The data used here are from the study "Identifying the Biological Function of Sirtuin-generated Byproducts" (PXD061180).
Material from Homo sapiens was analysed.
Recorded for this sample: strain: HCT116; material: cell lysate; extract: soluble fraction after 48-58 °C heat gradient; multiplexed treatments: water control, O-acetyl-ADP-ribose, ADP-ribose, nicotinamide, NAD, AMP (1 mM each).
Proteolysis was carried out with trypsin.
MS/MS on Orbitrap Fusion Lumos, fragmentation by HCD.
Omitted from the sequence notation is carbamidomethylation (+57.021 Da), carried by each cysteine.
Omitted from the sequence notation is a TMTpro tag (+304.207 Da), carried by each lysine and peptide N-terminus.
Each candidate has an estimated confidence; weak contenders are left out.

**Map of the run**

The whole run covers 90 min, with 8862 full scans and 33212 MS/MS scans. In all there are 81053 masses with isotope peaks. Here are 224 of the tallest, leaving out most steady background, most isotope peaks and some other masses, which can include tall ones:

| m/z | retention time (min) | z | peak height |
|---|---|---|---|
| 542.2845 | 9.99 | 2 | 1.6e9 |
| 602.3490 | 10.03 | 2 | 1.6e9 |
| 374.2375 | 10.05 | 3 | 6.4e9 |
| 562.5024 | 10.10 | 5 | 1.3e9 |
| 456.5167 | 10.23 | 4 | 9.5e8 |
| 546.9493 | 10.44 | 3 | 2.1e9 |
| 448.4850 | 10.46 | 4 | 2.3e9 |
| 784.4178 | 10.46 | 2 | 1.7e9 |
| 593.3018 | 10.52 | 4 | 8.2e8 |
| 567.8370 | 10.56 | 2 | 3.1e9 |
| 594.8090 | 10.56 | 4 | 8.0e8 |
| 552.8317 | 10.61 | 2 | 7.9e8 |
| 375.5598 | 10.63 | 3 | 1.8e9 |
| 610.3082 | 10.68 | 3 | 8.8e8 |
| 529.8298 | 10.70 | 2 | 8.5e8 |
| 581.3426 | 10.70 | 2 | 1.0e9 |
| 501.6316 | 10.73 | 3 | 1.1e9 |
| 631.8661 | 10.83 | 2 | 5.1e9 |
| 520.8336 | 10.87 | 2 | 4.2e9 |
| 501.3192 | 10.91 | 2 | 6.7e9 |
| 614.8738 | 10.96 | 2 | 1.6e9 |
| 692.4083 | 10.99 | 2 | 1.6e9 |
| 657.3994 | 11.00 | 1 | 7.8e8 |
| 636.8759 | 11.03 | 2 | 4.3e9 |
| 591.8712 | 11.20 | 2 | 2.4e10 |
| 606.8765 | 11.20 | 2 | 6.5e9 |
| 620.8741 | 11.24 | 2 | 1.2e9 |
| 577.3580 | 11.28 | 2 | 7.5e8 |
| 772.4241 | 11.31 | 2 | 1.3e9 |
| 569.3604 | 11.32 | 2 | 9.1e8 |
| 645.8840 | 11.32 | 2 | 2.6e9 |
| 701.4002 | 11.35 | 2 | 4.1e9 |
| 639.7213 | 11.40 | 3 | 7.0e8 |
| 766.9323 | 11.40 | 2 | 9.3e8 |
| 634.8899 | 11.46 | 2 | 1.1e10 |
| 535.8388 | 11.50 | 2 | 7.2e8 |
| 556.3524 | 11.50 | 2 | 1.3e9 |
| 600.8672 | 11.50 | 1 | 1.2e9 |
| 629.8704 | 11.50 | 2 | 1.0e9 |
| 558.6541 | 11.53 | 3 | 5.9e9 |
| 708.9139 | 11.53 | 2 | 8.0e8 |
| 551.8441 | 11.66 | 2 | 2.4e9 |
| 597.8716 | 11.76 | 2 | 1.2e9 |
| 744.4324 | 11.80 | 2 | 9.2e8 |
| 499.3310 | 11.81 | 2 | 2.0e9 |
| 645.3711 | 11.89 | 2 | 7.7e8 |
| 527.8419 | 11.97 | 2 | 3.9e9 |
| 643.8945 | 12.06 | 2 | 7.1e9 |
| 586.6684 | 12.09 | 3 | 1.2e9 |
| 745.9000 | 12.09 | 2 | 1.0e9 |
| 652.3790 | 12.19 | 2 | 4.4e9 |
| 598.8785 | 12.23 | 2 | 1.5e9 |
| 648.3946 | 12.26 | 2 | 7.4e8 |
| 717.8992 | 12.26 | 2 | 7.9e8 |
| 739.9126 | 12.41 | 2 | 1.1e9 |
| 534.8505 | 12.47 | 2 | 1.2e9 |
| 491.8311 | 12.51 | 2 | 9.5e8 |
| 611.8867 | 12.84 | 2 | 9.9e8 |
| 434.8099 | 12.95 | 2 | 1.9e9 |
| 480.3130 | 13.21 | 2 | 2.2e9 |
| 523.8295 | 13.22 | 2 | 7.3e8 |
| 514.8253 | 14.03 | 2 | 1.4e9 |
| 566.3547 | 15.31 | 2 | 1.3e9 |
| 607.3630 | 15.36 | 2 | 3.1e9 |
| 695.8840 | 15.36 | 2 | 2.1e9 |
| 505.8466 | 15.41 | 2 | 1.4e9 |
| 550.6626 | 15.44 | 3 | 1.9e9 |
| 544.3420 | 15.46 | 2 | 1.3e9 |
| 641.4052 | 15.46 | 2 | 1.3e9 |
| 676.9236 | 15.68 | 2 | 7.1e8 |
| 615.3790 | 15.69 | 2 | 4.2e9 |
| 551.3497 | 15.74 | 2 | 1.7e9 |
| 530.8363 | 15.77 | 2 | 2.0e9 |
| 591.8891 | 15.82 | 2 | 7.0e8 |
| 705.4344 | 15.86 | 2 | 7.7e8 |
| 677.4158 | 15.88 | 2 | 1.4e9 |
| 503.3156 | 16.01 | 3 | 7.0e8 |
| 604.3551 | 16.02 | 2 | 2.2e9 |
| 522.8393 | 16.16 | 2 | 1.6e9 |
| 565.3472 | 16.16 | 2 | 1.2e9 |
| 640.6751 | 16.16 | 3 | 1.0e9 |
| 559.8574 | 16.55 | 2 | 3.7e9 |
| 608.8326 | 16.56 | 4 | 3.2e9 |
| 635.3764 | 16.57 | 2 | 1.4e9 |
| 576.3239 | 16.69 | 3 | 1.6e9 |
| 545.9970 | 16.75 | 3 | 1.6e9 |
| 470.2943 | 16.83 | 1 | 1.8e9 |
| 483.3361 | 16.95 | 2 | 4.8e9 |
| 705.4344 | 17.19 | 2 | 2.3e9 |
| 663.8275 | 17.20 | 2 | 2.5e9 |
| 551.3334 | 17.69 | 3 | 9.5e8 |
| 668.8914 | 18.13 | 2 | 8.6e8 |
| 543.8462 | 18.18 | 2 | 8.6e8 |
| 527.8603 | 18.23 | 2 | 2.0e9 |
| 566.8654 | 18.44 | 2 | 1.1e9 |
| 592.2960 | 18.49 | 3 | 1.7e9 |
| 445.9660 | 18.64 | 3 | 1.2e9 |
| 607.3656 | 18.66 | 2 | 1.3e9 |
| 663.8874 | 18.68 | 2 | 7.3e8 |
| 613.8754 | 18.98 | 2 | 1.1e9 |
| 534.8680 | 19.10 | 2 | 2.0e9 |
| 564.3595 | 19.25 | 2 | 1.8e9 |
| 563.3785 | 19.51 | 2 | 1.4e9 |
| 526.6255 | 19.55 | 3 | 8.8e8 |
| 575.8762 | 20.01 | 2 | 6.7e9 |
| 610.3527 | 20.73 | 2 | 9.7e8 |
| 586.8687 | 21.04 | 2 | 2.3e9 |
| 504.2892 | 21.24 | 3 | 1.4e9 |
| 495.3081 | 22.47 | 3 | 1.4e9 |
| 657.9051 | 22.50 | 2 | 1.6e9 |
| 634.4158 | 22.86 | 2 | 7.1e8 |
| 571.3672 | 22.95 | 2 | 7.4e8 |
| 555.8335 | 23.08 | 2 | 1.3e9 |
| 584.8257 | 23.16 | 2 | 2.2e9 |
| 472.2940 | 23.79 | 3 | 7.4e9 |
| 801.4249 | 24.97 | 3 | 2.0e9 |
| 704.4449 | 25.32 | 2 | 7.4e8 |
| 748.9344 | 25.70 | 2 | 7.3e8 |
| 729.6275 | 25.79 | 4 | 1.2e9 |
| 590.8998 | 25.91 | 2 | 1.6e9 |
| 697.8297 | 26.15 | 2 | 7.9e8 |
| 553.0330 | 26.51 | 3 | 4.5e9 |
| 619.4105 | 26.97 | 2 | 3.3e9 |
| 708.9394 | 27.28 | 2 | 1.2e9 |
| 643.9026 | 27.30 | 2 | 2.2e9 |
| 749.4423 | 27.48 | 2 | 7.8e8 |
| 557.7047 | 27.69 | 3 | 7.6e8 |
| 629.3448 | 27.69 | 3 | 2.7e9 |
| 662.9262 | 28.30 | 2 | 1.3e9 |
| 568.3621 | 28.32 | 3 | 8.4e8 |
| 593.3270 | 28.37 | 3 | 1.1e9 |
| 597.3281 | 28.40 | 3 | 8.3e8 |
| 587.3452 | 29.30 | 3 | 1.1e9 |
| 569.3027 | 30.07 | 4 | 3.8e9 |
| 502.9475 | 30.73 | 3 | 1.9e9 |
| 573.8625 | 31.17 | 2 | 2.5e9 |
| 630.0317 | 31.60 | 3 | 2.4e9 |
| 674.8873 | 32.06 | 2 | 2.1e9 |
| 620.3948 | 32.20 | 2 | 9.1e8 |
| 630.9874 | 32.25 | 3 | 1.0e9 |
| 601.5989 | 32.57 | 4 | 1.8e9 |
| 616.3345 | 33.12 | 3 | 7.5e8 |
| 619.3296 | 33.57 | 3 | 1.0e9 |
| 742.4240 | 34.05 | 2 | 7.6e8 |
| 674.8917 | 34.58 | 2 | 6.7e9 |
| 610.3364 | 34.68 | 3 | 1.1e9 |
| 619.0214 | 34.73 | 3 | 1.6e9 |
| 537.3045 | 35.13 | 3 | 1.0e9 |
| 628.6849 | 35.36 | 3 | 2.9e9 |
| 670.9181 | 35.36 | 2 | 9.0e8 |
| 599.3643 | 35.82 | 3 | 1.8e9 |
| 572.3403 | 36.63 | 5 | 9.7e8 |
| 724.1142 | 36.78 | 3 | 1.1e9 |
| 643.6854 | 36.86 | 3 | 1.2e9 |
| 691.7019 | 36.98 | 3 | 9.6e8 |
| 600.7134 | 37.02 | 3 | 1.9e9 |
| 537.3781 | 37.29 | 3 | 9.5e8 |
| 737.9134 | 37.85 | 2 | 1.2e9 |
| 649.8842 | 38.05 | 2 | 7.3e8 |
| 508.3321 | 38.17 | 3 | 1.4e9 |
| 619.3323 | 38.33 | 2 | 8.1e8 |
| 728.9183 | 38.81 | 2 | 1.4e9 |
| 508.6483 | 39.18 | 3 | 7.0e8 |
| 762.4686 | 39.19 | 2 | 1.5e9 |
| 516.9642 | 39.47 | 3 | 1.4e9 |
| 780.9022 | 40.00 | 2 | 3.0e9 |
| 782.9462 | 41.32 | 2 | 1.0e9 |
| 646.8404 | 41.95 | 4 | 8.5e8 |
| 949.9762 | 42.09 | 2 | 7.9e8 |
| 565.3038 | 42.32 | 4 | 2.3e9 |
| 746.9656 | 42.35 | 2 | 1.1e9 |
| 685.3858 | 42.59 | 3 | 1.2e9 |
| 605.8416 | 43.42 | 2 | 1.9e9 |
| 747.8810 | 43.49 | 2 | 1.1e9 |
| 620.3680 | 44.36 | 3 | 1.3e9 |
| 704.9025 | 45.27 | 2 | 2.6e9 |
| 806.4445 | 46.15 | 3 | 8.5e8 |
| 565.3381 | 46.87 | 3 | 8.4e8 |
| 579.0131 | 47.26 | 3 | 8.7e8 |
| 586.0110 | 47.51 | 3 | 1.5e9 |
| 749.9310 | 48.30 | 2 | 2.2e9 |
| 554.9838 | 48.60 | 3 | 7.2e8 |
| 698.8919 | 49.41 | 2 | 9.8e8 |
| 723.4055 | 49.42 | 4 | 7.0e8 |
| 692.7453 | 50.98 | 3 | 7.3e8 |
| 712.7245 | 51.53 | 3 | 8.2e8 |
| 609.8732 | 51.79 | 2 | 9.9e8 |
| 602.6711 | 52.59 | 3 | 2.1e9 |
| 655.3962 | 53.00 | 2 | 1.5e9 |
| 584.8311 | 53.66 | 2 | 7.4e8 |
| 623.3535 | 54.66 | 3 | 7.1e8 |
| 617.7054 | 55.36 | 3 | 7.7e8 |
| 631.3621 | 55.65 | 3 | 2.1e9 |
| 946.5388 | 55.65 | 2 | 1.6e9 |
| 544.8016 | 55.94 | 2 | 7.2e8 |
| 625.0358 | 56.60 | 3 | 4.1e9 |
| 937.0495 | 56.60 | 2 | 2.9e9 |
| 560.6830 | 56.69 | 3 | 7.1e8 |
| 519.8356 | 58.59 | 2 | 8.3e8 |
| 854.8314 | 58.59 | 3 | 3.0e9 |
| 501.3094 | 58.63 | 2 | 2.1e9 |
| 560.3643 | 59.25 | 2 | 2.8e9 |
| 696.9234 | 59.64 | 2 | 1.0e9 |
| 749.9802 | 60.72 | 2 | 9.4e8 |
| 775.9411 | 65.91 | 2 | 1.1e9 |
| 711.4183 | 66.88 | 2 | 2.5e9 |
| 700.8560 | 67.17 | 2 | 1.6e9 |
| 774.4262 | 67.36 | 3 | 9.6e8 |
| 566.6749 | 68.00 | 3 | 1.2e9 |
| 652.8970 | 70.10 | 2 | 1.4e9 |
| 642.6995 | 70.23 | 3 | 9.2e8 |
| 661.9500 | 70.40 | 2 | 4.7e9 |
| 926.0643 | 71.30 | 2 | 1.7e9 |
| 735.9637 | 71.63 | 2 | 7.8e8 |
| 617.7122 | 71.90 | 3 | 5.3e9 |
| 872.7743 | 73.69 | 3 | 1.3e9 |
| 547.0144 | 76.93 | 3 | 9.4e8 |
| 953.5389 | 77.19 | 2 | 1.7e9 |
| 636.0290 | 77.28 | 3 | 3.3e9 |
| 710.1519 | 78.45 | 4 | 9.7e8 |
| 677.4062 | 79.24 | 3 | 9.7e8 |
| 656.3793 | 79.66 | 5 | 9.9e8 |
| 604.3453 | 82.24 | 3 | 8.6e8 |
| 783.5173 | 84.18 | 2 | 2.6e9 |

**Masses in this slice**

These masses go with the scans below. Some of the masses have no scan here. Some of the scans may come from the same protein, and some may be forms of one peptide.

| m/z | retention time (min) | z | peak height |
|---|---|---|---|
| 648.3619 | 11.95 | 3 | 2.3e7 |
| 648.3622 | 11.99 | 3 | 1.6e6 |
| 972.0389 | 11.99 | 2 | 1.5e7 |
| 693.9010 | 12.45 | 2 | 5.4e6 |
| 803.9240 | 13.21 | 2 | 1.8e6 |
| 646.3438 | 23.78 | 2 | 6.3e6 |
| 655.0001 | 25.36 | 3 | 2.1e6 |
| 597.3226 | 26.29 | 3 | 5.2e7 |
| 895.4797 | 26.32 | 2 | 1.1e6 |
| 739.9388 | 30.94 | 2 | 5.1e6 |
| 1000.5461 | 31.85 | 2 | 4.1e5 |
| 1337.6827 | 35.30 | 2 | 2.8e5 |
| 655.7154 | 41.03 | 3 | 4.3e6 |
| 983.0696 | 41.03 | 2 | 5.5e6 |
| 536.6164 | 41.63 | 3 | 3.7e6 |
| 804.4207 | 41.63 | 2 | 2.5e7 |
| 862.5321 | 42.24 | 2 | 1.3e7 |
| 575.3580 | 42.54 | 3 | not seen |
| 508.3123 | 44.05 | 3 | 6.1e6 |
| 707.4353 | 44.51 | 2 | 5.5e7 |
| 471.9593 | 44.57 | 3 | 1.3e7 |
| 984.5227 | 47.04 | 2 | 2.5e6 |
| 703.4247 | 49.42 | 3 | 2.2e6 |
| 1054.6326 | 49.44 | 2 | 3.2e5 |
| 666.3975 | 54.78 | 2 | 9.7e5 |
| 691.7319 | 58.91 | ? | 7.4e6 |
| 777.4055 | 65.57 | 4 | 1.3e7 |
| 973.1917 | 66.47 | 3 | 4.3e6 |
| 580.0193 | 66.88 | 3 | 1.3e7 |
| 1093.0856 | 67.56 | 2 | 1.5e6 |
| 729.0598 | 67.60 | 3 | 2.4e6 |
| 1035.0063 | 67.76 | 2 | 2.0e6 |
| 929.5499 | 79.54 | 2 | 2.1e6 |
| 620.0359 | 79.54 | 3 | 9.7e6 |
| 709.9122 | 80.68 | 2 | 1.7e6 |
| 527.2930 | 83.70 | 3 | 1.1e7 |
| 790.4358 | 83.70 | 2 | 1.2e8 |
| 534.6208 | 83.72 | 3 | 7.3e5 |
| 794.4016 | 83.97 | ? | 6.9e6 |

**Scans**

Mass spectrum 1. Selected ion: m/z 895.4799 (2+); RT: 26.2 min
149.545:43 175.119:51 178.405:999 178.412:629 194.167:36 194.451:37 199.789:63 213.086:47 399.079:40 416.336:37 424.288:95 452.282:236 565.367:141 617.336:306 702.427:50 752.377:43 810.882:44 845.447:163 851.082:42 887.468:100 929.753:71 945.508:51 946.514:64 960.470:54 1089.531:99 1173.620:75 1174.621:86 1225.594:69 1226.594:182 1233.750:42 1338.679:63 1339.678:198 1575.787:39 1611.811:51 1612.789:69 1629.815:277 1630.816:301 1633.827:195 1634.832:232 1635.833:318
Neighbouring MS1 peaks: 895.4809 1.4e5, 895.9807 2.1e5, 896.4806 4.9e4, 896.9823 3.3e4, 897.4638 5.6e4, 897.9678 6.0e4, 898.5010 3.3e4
Identified fragments: 175.119 y1 | 617.336 y6 | 845.447 y8 | 960.470 y9 | 1225.594 y11 | 1338.679 y12 | 452.282 b1 | 565.367 b2 | 702.427 b3 | 945.508 b5 | 1173.620 b7 | 424.288 a1 | 1174.621 b7 M+1
Call: FLHQDIDSGQGIR (very high)

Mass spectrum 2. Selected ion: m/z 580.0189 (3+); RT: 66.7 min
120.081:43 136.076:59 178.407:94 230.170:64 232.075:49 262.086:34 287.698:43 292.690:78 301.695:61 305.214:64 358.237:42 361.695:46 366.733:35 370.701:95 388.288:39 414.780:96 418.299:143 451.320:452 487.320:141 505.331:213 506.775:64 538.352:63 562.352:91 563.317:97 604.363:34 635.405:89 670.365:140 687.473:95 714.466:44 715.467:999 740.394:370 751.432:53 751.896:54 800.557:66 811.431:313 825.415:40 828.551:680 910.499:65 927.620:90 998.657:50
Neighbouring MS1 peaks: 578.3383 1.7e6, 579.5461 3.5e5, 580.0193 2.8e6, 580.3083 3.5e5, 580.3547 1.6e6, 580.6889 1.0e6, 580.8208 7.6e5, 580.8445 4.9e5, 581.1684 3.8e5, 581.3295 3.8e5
Identified fragments: 451.320 y1 | 740.394 y3 | 370.701 y3++ | 811.431 y4 | 910.499 y5 | 418.299 b1 | 505.331 b2 | 715.467 b4 | 828.551 b5 | 927.620 b6 | 998.657 b7 | 562.352 y2-H2O | 361.695 y3-H2O++ | 487.320 b2-H2O | 687.473 a4 | 800.557 a5 | 232.075 int(AC) | 305.214 tag ion
Call: ISPLLVACEK (very high)

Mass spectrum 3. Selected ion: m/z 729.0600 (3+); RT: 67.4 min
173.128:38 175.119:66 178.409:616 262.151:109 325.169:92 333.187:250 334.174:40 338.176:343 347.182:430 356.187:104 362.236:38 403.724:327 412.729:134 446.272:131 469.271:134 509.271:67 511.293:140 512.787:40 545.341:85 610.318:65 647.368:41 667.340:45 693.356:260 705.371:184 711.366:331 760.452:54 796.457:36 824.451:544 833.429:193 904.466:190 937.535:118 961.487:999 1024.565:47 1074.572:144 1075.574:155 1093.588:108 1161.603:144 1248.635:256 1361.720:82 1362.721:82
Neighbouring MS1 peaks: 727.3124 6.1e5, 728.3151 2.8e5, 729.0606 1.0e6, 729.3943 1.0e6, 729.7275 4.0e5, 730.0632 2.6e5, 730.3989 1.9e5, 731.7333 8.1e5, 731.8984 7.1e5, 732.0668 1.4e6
Identified fragments: 175.119 y1 | 262.151 y2 | 333.187 y3 | 446.272 y4 | 545.341 y5 | 705.371 y6 | 833.429 y7 | 904.466 y8 | 961.487 y9 | 1074.572 y10 | 1161.603 y11 | 1248.635 y12 | 1361.720 y13 | 362.236 b1 | 509.271 b2 | 610.318 b3 | 711.366 b4 | 824.451 b5 | 937.535 b6 | 1024.565 b7 | 647.368 b4-CH4SO | 693.356 b4-H2O | 760.452 b5-CH4SO | 1093.588 b8-H2O | 796.457 a5 | 1075.574 y10 M+1 | 1362.721 y13 M+1
Call: GM[Oxidation]TTLLSSLGAQCVIASR (very high)

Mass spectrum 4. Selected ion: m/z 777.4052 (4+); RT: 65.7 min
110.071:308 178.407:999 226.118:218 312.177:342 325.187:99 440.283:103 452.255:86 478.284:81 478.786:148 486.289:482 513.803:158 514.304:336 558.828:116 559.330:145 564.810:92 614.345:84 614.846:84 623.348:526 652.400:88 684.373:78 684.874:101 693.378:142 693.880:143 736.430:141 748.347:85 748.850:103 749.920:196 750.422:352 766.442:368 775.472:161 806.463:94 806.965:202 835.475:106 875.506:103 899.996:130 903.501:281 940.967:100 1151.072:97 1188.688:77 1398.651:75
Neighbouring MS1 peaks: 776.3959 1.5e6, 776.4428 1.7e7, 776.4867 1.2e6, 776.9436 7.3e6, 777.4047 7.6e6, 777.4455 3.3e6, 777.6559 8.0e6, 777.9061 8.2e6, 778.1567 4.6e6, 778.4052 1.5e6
Identified fragments: none made
Call: unidentified

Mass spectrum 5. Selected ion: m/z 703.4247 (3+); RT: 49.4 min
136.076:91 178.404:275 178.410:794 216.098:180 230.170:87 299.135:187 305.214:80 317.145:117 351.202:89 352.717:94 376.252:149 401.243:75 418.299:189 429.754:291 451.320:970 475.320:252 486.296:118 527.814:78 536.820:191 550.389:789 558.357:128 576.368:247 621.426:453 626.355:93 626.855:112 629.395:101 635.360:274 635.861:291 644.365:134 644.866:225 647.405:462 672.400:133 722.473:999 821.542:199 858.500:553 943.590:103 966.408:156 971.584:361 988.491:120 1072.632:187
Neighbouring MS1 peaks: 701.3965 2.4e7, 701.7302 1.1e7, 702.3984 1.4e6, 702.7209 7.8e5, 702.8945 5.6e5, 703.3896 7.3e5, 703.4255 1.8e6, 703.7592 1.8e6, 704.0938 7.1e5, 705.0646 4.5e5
Identified fragments: 451.320 y1 | 550.389 y2 | 621.426 y3 | 722.473 y4 | 821.542 y5 | 376.252 b1 | 475.320 b2 | 576.368 b3 | 647.405 b4 | 858.500 b7 | 971.584 b8 | 1072.632 b9 | 558.357 b3-H2O | 629.395 b4-H2O | 943.590 a8 | 216.098 int(TN) | 299.135 int(TNT-H2O) | 317.145 int(TNT) | 305.214 tag ion
Call: AVTAGPGLTNTVTAVK (very high)

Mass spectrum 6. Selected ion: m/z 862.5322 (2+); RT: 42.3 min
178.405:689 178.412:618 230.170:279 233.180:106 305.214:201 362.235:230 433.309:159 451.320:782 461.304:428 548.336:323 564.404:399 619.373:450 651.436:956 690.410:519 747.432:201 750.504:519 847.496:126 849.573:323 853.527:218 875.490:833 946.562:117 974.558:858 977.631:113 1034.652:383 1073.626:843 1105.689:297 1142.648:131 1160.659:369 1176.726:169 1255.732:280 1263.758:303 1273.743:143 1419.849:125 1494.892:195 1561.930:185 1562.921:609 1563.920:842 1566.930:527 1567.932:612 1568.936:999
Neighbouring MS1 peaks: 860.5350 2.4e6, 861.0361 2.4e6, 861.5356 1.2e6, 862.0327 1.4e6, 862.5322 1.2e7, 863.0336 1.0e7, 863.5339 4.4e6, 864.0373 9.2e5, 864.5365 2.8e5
Identified fragments: 451.320 y1 | 564.404 y2 | 651.436 y3 | 750.504 y4 | 849.573 y5 | 977.631 y6 | 1034.652 y7 | 1105.689 y8 | 1176.726 y9 | 1263.758 y10 | 362.235 b1 | 461.304 b2 | 548.336 b3 | 619.373 b4 | 690.410 b5 | 747.432 b6 | 875.490 b7 | 974.558 b8 | 1073.626 b9 | 1160.659 b10 | 1273.743 b11 | 1142.648 b10-H2O | 1255.732 b11-H2O | 433.309 a2 | 847.496 a7 | 946.562 a8 | 853.527 precursor-H2O++ | 305.214 tag ion
Call: GVSAAGQVVSLK (very high)

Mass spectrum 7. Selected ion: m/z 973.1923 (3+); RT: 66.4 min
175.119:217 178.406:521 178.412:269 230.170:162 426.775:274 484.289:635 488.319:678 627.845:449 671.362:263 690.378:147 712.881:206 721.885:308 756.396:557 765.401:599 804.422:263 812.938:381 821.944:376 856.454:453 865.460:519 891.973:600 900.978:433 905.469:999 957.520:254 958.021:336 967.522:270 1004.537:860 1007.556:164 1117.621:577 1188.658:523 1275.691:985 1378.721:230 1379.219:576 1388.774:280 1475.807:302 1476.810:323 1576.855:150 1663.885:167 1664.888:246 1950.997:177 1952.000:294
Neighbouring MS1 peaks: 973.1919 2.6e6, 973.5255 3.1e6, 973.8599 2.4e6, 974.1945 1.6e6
Identified fragments: 175.119 y1 | 488.319 y4 | 690.378 y6 | 804.422 y7 | 905.469 y8 | 1004.537 y9 | 1117.621 y10 | 1188.658 y11 | 1275.691 y12 | 1388.774 y13 | 1475.807 y14 | 1576.855 y15 | 1663.885 y16 | 1950.997 y19 | 426.775 b2++ | 484.289 b3++ | 627.845 b6++ | 671.362 b7++ | 721.885 b8++ | 765.401 b9++ | 821.944 b10++ | 865.460 b11++ | 900.978 b12++ | 957.520 b13++ | 712.881 b8-H2O++ | 756.396 b9-H2O++ | 812.938 b10-H2O++ | 856.454 b11-H2O++ | 891.973 b12-H2O++ | 967.522 precursor-NH3+++ | 958.021 b13++ M+1 | 1476.810 y14 M+1 | 1664.888 y16 M+1 | 1952.000 y19 M+1
Call: KDDASESTSLSALVTNSDLSLR (very high)

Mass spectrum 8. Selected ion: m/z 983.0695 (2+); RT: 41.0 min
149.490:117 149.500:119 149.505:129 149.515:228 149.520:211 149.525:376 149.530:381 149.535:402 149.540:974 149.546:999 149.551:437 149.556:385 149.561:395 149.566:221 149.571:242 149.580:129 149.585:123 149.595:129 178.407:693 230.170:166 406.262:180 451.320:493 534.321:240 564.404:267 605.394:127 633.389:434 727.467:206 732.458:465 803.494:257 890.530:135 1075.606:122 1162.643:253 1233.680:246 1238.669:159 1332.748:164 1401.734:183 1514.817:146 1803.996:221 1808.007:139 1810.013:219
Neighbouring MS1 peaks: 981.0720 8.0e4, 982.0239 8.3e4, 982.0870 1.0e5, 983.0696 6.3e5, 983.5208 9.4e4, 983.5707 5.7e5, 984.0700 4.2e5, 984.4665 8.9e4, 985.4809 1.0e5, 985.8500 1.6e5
Identified fragments: 451.320 y1 | 564.404 y2 | 727.467 y3 | 890.530 y4 | 1162.643 y7 | 1233.680 y8 | 1332.748 y9 | 406.262 b1 | 534.321 b2 | 633.389 b3 | 732.458 b4 | 803.494 b5 | 1075.606 b8 | 1238.669 b9 | 1401.734 b10 | 1514.817 b11 | 605.394 a3
Call: TQVVAGTNYYIK (very high)

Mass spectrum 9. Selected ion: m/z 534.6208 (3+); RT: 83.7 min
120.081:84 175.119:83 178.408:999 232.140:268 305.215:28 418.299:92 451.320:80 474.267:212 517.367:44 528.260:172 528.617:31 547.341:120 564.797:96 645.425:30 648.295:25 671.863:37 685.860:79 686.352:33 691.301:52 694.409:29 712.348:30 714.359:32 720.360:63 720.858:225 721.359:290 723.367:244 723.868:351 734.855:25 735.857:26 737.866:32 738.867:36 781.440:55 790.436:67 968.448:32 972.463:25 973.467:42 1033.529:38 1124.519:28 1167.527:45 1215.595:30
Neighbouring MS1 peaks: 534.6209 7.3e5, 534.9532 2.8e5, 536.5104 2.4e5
Identified fragments: 175.119 y1 | 232.140 y2 | 474.267 y4 | 528.260 y9++ | 418.299 b1 | 547.341 b2 | 694.409 b3 | 781.440 b4 | 691.301 y6-NH3 | 1167.527 y10-NH3 | 528.617 precursor-H2O+++ | 120.081 immonium F | 305.215 tag ion
Call: IEFSLPDLEGR with a sodium ion in place of a proton (+21.982 Da); the site is not settled (high)

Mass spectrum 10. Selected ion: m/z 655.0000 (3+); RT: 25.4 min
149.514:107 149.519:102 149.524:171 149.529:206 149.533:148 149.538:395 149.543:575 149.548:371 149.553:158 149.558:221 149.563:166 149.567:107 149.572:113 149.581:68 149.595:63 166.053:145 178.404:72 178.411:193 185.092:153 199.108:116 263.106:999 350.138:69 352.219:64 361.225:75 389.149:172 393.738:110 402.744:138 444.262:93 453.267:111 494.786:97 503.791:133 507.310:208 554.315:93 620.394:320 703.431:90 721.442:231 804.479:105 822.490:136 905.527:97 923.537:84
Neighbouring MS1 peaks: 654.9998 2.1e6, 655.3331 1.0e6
Identified fragments: 166.053 y1 | 263.106 y2 | 350.138 y3 | 507.310 b2 | 620.394 b3 | 721.442 b4 | 822.490 b5 | 923.537 b6 | 199.108 y2-CH4SO | 389.149 y4-H2O | 703.431 b4-H2O | 804.479 b5-H2O | 905.527 b6-H2O
Call: TTITTTTTSSSGLGSPM[Oxidation] (very high)

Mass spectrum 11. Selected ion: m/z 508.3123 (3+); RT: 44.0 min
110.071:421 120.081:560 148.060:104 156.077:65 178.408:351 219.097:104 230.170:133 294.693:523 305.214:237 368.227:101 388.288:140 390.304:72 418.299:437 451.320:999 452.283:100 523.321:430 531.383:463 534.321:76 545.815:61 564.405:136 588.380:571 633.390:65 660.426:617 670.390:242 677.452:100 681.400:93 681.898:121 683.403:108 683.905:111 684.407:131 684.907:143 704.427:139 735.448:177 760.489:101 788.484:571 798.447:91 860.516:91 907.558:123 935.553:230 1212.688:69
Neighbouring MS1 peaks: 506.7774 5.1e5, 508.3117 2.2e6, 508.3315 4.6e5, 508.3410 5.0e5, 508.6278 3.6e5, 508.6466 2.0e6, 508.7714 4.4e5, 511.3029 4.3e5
Identified fragments: 451.320 y1 | 588.380 y2 | 294.693 y2++ | 735.448 y3 | 368.227 y3++ | 418.299 b1 | 531.383 b2 | 660.426 b3 | 788.484 b4 | 935.553 b5 | 390.304 a1 | 760.489 a4 | 907.558 a5 | 110.071 immonium H | 120.081 immonium F | 305.214 tag ion
Call: LLEQFHK (very high)

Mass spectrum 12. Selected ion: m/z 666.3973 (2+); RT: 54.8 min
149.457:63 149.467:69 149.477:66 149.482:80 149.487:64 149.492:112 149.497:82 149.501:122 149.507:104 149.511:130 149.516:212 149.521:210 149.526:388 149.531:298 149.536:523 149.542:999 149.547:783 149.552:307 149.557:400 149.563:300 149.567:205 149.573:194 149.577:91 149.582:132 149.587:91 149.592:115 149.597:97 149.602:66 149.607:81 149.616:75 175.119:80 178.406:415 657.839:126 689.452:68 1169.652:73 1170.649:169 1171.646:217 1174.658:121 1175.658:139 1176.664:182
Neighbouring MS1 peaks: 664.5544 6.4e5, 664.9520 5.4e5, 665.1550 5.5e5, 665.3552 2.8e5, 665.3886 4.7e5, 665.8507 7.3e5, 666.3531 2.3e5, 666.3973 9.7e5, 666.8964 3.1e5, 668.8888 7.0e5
Identified fragments: 175.119 y1 | 689.452 b4
Call: ALSLPELER (low)

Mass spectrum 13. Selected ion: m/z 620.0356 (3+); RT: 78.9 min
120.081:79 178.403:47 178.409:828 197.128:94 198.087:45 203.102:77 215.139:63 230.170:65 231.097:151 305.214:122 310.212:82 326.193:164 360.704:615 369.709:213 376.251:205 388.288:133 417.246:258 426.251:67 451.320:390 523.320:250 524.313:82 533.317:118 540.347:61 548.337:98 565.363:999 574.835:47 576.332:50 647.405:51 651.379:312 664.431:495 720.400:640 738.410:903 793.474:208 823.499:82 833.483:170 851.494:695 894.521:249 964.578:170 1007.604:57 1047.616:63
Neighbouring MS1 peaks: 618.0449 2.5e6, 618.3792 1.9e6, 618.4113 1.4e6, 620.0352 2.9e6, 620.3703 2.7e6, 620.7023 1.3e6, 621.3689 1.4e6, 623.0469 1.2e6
Identified fragments: 451.320 y1 | 565.363 y2 | 664.431 y3 | 793.474 y4 | 894.521 y5 | 1007.604 y6 | 376.251 b1 | 523.320 b2 | 651.379 b3 | 738.410 b4 | 851.494 b5 | 964.578 b6 | 548.337 y2-NH3 | 647.405 y3-NH3 | 720.400 b4-H2O | 833.483 b5-H2O | 1047.616 b7-H2O | 823.499 a5 | 197.128 int(LT-H2O) | 203.102 int(TE-CO) | 215.139 int(LT) | 231.097 int(TE) | 120.081 immonium F | 305.214 tag ion
Call: AFQSLLTEVNK (very high)

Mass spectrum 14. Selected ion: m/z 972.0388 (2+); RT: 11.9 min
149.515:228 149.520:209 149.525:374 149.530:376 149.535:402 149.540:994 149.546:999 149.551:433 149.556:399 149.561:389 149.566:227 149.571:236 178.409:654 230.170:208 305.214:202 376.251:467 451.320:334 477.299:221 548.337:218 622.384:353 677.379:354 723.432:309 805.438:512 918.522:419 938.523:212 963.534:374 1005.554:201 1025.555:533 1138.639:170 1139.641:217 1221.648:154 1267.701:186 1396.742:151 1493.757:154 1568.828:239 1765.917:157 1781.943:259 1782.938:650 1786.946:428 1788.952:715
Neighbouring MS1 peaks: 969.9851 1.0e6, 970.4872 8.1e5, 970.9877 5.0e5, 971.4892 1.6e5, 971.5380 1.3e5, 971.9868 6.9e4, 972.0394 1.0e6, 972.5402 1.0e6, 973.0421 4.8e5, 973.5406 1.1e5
Identified fragments: 451.320 y1 | 622.384 y3 | 723.432 y4 | 938.523 y6 | 1025.555 y7 | 1138.639 y8 | 376.251 b1 | 477.299 b2 | 548.337 b3 | 677.379 b4 | 805.438 b5 | 918.522 b6 | 1005.554 b7 | 963.534 precursor-NH3++ | 305.214 tag ion | 1139.641 y8 M+1
Call: ATAEQISSQTGNK (very high)

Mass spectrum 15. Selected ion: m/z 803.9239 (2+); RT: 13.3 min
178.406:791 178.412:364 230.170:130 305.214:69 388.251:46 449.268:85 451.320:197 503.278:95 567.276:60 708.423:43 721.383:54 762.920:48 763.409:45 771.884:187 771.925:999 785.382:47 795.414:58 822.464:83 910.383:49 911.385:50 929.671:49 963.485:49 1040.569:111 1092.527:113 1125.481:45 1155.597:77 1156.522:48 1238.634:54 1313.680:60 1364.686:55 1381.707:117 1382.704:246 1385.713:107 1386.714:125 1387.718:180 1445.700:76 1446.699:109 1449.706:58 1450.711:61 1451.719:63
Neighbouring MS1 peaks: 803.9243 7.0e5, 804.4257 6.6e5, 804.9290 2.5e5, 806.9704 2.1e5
Identified fragments: 451.320 y1 | 708.423 y3 | 822.464 y4 | 1040.569 y6 | 1155.597 y7 | 567.276 b2 | 785.382 b4 | 1156.522 b7 | 503.278 b2-CH4SO | 721.383 b4-CH4SO | 963.485 b6-CH4SO | 1092.527 b7-CH4SO | 771.925 precursor-CH4SO++ | 795.414 precursor-NH3++ | 305.214 tag ion
Call: M[Oxidation]DAFNQEK (high)

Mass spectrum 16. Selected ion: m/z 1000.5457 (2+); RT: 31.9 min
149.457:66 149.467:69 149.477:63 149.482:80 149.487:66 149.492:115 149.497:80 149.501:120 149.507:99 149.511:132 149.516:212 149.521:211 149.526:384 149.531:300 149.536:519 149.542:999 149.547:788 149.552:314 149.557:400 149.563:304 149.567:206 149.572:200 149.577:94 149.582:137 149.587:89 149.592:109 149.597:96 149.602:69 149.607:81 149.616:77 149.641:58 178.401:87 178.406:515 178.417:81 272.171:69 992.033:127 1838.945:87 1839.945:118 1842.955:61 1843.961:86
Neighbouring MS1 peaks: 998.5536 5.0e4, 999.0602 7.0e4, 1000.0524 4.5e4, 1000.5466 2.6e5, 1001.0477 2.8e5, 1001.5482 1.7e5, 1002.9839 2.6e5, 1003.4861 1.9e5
Identified fragments: 272.171 y2 | 992.033 precursor-NH3++
Call: NNNINAATAVALQEPR (low)

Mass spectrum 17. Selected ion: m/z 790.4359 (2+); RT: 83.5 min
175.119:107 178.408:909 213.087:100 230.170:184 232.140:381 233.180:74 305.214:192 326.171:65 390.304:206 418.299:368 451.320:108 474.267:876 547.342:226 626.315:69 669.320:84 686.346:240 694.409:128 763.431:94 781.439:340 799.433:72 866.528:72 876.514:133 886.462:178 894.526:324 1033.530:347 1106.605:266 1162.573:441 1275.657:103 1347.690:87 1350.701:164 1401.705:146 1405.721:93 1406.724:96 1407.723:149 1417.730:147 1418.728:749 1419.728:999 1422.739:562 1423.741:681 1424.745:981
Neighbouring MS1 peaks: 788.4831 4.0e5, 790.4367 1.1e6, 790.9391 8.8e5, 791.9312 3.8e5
Against scan 9, this peptide measures about 21.98 Da lighter. Shared peaks include scan 9's b1, b2, b3, b4, y1, y2 and y4.
Identified fragments: 175.119 y1 | 232.140 y2 | 474.267 y4 | 686.346 y6 | 799.433 y7 | 886.462 y8 | 1033.530 y9 | 1162.573 y10 | 418.299 b1 | 547.342 b2 | 694.409 b3 | 781.439 b4 | 894.526 b5 | 1106.605 b7 | 669.320 y6-NH3 | 763.431 b4-H2O | 876.514 b5-H2O | 390.304 a1 | 866.528 a5 | 213.087 int(PD) | 326.171 int(LPD) | 305.214 tag ion
Call: IEFSLPDLEGR (very high)

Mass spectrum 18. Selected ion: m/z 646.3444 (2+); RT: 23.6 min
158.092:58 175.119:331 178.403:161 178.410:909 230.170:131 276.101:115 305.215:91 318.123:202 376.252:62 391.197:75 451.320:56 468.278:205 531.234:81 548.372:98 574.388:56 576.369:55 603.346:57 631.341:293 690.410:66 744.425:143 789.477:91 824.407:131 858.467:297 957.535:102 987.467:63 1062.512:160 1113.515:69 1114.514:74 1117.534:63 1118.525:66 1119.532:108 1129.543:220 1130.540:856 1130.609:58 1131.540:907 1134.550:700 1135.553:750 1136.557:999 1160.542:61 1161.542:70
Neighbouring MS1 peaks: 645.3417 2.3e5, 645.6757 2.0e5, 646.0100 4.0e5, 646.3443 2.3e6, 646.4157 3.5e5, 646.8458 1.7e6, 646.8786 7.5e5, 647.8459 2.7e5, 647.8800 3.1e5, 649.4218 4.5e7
Identified fragments: 175.119 y1 | 824.407 y6 | 468.278 b1 | 631.341 b2 | 744.425 b3 | 858.467 b4 | 957.535 b5 | 158.092 y1-NH3 | 318.123 y2-NH3 | 531.234 y4-NH3 | 603.346 a2 | 391.197 int(YIN) | 305.215 tag ion
Call: YYINVCR (very high)

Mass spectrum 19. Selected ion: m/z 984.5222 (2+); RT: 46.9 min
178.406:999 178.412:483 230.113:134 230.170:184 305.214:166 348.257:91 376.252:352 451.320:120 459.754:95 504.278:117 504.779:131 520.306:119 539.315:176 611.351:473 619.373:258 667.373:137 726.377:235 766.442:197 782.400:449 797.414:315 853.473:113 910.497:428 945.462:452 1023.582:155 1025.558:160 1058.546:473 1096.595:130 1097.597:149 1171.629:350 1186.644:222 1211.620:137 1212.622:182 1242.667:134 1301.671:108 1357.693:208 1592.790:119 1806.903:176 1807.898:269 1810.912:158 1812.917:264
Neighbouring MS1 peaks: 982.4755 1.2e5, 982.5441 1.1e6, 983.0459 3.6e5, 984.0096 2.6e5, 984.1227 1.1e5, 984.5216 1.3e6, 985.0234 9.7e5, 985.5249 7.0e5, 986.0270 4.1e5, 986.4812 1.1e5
Identified fragments: 451.320 y1 | 611.351 y2 | 726.377 y3 | 797.414 y4 | 910.497 y5 | 1023.582 y6 | 1186.644 y7 | 1301.671 y8 | 1592.790 y10 | 376.252 b1 | 539.315 b2 | 667.373 b3 | 782.400 b4 | 945.462 b5 | 1058.546 b6 | 1171.629 b7 | 1242.667 b8 | 1357.693 b9 | 348.257 a1 | 305.214 tag ion
Call: AYQDYILADCK (very high)

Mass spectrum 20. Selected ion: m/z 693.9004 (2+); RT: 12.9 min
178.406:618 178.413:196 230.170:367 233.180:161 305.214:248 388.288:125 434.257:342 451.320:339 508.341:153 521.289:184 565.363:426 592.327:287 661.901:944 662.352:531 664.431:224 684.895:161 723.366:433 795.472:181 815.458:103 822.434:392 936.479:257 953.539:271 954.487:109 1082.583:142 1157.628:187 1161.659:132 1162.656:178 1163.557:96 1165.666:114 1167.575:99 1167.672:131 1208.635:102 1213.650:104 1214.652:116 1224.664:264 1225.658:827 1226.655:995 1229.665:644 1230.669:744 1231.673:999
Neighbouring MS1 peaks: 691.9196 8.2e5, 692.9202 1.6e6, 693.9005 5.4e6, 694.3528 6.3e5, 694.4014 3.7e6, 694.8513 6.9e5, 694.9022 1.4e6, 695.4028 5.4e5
Identified fragments: 451.320 y1 | 565.363 y2 | 664.431 y3 | 795.472 y4 | 953.539 y6 | 434.257 b1 | 521.289 b2 | 592.327 b3 | 723.366 b4 | 822.434 b5 | 936.479 b6 | 684.895 precursor-H2O++ | 305.214 tag ion
Call: ESAMVNK (very high)

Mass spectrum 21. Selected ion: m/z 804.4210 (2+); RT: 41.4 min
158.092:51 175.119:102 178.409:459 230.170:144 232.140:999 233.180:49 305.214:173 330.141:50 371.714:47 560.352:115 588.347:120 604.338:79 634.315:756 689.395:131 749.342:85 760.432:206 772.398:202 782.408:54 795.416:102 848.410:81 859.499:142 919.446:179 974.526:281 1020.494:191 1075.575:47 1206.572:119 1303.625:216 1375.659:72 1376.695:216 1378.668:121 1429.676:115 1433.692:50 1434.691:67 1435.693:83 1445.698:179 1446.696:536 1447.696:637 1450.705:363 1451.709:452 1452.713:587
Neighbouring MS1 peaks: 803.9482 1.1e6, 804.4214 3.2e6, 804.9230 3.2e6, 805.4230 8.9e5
Identified fragments: 175.119 y1 | 232.140 y2 | 634.315 y6 | 749.342 y7 | 848.410 y8 | 919.446 y9 | 1020.494 y10 | 1206.572 y11 | 588.347 b2 | 689.395 b3 | 760.432 b4 | 859.499 b5 | 974.526 b6 | 1075.575 b7 | 1376.695 b10 | 158.092 y1-NH3 | 330.141 y3-NH3 | 560.352 a2 | 795.416 precursor-H2O++ | 305.214 tag ion
Call: PWTAVDTSVDGR (very high)

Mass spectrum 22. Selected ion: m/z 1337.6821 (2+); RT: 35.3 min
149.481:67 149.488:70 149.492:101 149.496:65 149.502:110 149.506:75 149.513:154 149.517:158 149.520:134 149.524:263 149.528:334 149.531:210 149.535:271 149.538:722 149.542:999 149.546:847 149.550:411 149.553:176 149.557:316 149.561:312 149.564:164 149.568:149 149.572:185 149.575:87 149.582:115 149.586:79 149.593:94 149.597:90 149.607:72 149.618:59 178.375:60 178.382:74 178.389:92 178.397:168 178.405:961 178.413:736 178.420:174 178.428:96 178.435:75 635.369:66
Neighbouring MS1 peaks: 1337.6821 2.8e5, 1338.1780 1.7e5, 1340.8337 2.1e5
Identified fragments: 635.369 b4
Call: ASTASPCNNNINAATAVALQEPR (low)

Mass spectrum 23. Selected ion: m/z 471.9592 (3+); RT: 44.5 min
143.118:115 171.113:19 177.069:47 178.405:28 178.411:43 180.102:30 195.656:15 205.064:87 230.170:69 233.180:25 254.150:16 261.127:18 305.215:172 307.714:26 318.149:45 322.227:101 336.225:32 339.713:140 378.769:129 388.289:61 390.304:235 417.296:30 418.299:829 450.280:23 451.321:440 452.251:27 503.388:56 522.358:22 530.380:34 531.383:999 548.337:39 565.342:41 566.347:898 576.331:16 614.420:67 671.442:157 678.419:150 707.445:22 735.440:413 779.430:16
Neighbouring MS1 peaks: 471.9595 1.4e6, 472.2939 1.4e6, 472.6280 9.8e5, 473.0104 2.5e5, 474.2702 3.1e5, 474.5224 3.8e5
Identified fragments: 451.321 y1 | 566.347 y2 | 418.299 b1 | 531.383 b2 | 678.419 b3 | 735.440 b4 | 548.337 y2-H2O | 614.420 b3-CH4SO | 671.442 b4-CH4SO | 390.304 a1 | 503.388 a2 | 707.445 a4 | 143.118 int(GL-CO) | 171.113 int(GL) | 177.069 int(M[Oxidation]G-CO) | 205.064 int(M[Oxidation]G) | 261.127 int(IM[Oxidation]) | 318.149 int(IM[Oxidation]G) | 305.215 tag ion
Call: IIM[Oxidation]GLDK (very high)

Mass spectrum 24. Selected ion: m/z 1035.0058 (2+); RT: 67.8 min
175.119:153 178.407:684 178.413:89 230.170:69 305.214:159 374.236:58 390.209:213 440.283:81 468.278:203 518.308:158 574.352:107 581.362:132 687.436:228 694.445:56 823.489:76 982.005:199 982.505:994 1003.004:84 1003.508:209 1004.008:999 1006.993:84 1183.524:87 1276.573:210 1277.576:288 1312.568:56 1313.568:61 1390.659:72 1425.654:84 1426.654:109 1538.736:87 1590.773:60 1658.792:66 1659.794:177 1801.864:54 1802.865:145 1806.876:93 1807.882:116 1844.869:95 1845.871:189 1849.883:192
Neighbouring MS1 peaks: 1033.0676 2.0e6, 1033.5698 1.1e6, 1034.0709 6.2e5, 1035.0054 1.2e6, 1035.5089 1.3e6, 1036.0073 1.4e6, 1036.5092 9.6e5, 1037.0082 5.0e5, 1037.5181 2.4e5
Identified fragments: 175.119 y1 | 518.308 y4 | 468.278 b1 | 581.362 b2 | 694.445 b3 | 823.489 b4 | 440.283 a1 | 1003.004 precursor-CH4SO++ | 305.214 tag ion
Call: YILEM[Oxidation]YCEEPFVR (high)

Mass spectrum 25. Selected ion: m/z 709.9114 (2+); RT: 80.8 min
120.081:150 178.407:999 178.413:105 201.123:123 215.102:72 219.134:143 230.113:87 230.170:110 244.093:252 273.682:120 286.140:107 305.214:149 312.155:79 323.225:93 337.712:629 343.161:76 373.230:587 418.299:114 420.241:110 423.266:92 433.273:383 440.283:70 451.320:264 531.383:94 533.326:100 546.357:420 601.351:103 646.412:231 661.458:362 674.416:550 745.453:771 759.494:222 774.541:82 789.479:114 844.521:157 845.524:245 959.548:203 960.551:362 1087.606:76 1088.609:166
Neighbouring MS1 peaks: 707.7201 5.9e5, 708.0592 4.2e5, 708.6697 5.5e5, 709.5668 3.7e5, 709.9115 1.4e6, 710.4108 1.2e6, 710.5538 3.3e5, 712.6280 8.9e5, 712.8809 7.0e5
Identified fragments: 219.134 y2 | 433.273 b2 | 546.357 b3 | 674.416 b4 | 745.453 b5 | 844.521 b6 | 959.548 b7 | 1087.606 b8 | 201.123 y2-H2O | 286.140 int(AVD) | 343.161 int(VDQ) | 305.214 tag ion
Call: GALQAVDQLSL (very high)

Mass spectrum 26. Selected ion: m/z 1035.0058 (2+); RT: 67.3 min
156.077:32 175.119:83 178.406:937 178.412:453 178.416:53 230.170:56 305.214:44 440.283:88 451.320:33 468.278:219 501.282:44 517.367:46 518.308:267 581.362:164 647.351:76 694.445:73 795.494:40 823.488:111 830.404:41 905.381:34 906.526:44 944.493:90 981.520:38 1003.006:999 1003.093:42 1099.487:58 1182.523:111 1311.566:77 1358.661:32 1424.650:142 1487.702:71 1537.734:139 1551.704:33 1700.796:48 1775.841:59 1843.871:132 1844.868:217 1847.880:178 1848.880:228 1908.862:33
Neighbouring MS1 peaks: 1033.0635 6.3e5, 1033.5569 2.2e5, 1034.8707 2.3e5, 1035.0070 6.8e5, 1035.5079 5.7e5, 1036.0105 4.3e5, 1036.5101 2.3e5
Same precursor as scan 24. Recurring here: scan 24's b1, b2, b3, b4, y1 and y4.
Identified fragments: 175.119 y1 | 518.308 y4 | 647.351 y5 | 1099.487 y8 | 468.278 b1 | 581.362 b2 | 694.445 b3 | 823.488 b4 | 1551.704 b9 | 501.282 y4-NH3 | 1182.523 y9-CH4SO | 1311.566 y10-CH4SO | 1424.650 y11-CH4SO | 1537.734 y12-CH4SO | 906.526 b5-CH4SO | 1358.661 b8-CH4SO | 1487.702 b9-CH4SO | 440.283 a1 | 795.494 a4 | 1003.006 precursor-CH4SO++ | 305.214 tag ion
Call: YILEM[Oxidation]YCEEPFVR (very high)

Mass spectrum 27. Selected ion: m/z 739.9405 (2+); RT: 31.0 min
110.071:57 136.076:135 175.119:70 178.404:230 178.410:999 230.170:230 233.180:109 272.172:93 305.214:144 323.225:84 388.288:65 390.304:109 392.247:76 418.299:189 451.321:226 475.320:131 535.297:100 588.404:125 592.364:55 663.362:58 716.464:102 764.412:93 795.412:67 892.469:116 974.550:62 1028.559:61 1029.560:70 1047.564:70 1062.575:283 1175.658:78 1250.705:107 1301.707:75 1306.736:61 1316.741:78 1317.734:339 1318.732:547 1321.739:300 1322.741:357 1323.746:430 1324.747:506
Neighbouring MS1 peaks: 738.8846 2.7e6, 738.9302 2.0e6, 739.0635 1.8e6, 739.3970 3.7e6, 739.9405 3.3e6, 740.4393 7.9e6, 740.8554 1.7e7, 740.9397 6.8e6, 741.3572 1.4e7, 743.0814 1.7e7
Identified fragments: 451.321 y1 | 974.550 y6 | 392.247 b1 | 592.364 b3 | 1028.559 b7 | 305.214 tag ion | 1029.560 b7 M+1
Call: SLSTSTFK (moderate)

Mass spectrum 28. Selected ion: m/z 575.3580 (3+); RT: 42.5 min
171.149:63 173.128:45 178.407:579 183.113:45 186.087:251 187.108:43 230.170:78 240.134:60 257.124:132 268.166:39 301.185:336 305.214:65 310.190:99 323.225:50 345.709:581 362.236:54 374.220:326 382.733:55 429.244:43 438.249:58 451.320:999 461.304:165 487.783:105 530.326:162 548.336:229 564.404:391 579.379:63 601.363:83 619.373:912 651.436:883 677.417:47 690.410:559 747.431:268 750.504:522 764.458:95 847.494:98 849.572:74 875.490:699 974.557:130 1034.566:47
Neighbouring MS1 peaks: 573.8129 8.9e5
The same neutral mass as scan 6, at another charge and at about the same time. The peaks in common include that scan's b6, b7, b8, y1, y2, y3, y4 and y5.
Identified fragments: 451.320 y1 | 564.404 y2 | 651.436 y3 | 750.504 y4 | 849.572 y5 | 362.236 b1 | 461.304 b2 | 548.336 b3 | 619.373 b4 | 690.410 b5 | 747.431 b6 | 875.490 b7 | 974.557 b8 | 530.326 b3-H2O | 601.363 b4-H2O | 847.494 a7 | 186.087 int(GQ) | 187.108 int(VS) | 257.124 int(AGQ) | 305.214 tag ion
Call: GVSAAGQVVSLK (very high)

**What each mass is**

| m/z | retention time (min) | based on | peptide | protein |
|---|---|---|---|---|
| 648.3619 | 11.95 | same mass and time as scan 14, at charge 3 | ATAEQISSQTGNK | DECR1 |
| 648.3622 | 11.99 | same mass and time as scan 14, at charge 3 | ATAEQISSQTGNK | DECR1 |
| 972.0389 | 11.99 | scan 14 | ATAEQISSQTGNK | DECR1 |
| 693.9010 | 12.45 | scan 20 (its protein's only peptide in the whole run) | ESAMVNK | SLC7A1 (rests on one peptide) |
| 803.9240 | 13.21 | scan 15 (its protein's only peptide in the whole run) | M[Oxidation]DAFNQEK | BIN3 (rests on one peptide) |
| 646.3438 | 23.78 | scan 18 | YYINVCR | IGF2R |
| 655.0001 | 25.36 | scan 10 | TTITTTTTSSSGLGSPM[Oxidation] | MYADM |
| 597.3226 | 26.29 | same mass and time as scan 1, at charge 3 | FLHQDIDSGQGIR | IGF2R |
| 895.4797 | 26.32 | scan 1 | FLHQDIDSGQGIR | IGF2R |
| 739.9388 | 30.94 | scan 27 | SLSTSTFK (uncertain) | IGF2R, if the peptide is right |
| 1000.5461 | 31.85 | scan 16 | NNNINAATAVALQEPR (uncertain) | LARP4, if the peptide is right |
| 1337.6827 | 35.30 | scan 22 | ASTASPCNNNINAATAVALQEPR (uncertain) | LARP4, if the peptide is right |
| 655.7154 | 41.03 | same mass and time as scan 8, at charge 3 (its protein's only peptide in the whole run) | TQVVAGTNYYIK | CSTA (rests on one peptide) |
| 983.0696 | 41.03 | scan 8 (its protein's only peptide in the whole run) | TQVVAGTNYYIK | CSTA (rests on one peptide) |
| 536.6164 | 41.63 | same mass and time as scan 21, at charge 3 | PWTAVDTSVDGR | IGF2R |
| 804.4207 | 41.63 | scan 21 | PWTAVDTSVDGR | IGF2R |
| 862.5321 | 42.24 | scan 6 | GVSAAGQVVSLK | PUS1 |
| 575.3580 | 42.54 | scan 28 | GVSAAGQVVSLK | PUS1 |
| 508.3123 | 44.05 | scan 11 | LLEQFHK | MMS19 |
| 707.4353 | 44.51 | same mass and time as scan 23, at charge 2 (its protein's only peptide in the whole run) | IIM[Oxidation]GLDK | NCBP2 (rests on one peptide) |
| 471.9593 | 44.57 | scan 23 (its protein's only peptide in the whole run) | IIM[Oxidation]GLDK | NCBP2 (rests on one peptide) |
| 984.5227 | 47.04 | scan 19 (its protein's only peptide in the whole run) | AYQDYILADCK | SHCBP1 (rests on one peptide) |
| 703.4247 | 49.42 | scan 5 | AVTAGPGLTNTVTAVK | ILVBL |
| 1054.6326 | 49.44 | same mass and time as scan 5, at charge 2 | AVTAGPGLTNTVTAVK | ILVBL |
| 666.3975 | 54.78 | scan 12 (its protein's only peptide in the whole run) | ALSLPELER (only a guess) | PEAK1, if the peptide is right (rests on one peptide) |
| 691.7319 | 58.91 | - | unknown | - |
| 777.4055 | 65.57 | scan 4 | unknown | - |
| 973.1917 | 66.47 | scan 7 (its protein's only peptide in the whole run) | KDDASESTSLSALVTNSDLSLR | FGFR1OP2 (rests on one peptide) |
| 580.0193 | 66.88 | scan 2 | ISPLLVACEK | ILVBL |
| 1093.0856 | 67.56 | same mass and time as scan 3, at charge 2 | GM[Oxidation]TTLLSSLGAQCVIASR | DECR1 |
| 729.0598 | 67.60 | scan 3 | GM[Oxidation]TTLLSSLGAQCVIASR | DECR1 |
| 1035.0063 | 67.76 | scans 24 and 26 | YILEM[Oxidation]YCEEPFVR | PUS1 |
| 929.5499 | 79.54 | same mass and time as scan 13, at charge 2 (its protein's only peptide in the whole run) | AFQSLLTEVNK | SERPINB9 (rests on one peptide) |
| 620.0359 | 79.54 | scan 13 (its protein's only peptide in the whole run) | AFQSLLTEVNK | SERPINB9 (rests on one peptide) |
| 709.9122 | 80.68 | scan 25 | GALQAVDQLSL | ILVBL |
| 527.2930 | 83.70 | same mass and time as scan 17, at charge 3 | IEFSLPDLEGR | PSMC2 |
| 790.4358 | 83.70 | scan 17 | IEFSLPDLEGR | PSMC2 |
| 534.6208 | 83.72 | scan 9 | IEFSLPDLEGR + a sodium ion in place of a proton (+21.982 Da) (site open) | PSMC2 |
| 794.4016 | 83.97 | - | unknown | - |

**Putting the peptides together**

- Scans 1, 18 and 21: 3 peptides of Cation-independent mannose-6-phosphate receptor (IGF2R, P11717). These scans cover residues 809-815, 1053-1065 and 1105-1116 of its 2491 residues. Scan 27 may belong here too.
- Scans 2, 5 and 25: 3 peptides of 2-hydroxyacyl-CoA lyase 2 (ILVBL, A1L0T0). These scans cover residues 78-87, 119-134 and 158-168 of its 632 residues.
- Scans 3 and 14: 2 peptides of 2,4-dienoyl-CoA reductase [(3E)-enoyl-CoA-producing], mitochondrial (DECR1, Q16698). These scans cover residues 74-91 and 98-110 of its 335 residues.
- Scans 6, 24, 26 and 28: 2 peptides of Pseudouridylate synthase 1 homolog (PUS1, Q9Y606). These scans cover residues 148-159 and 262-274 of its 427 residues.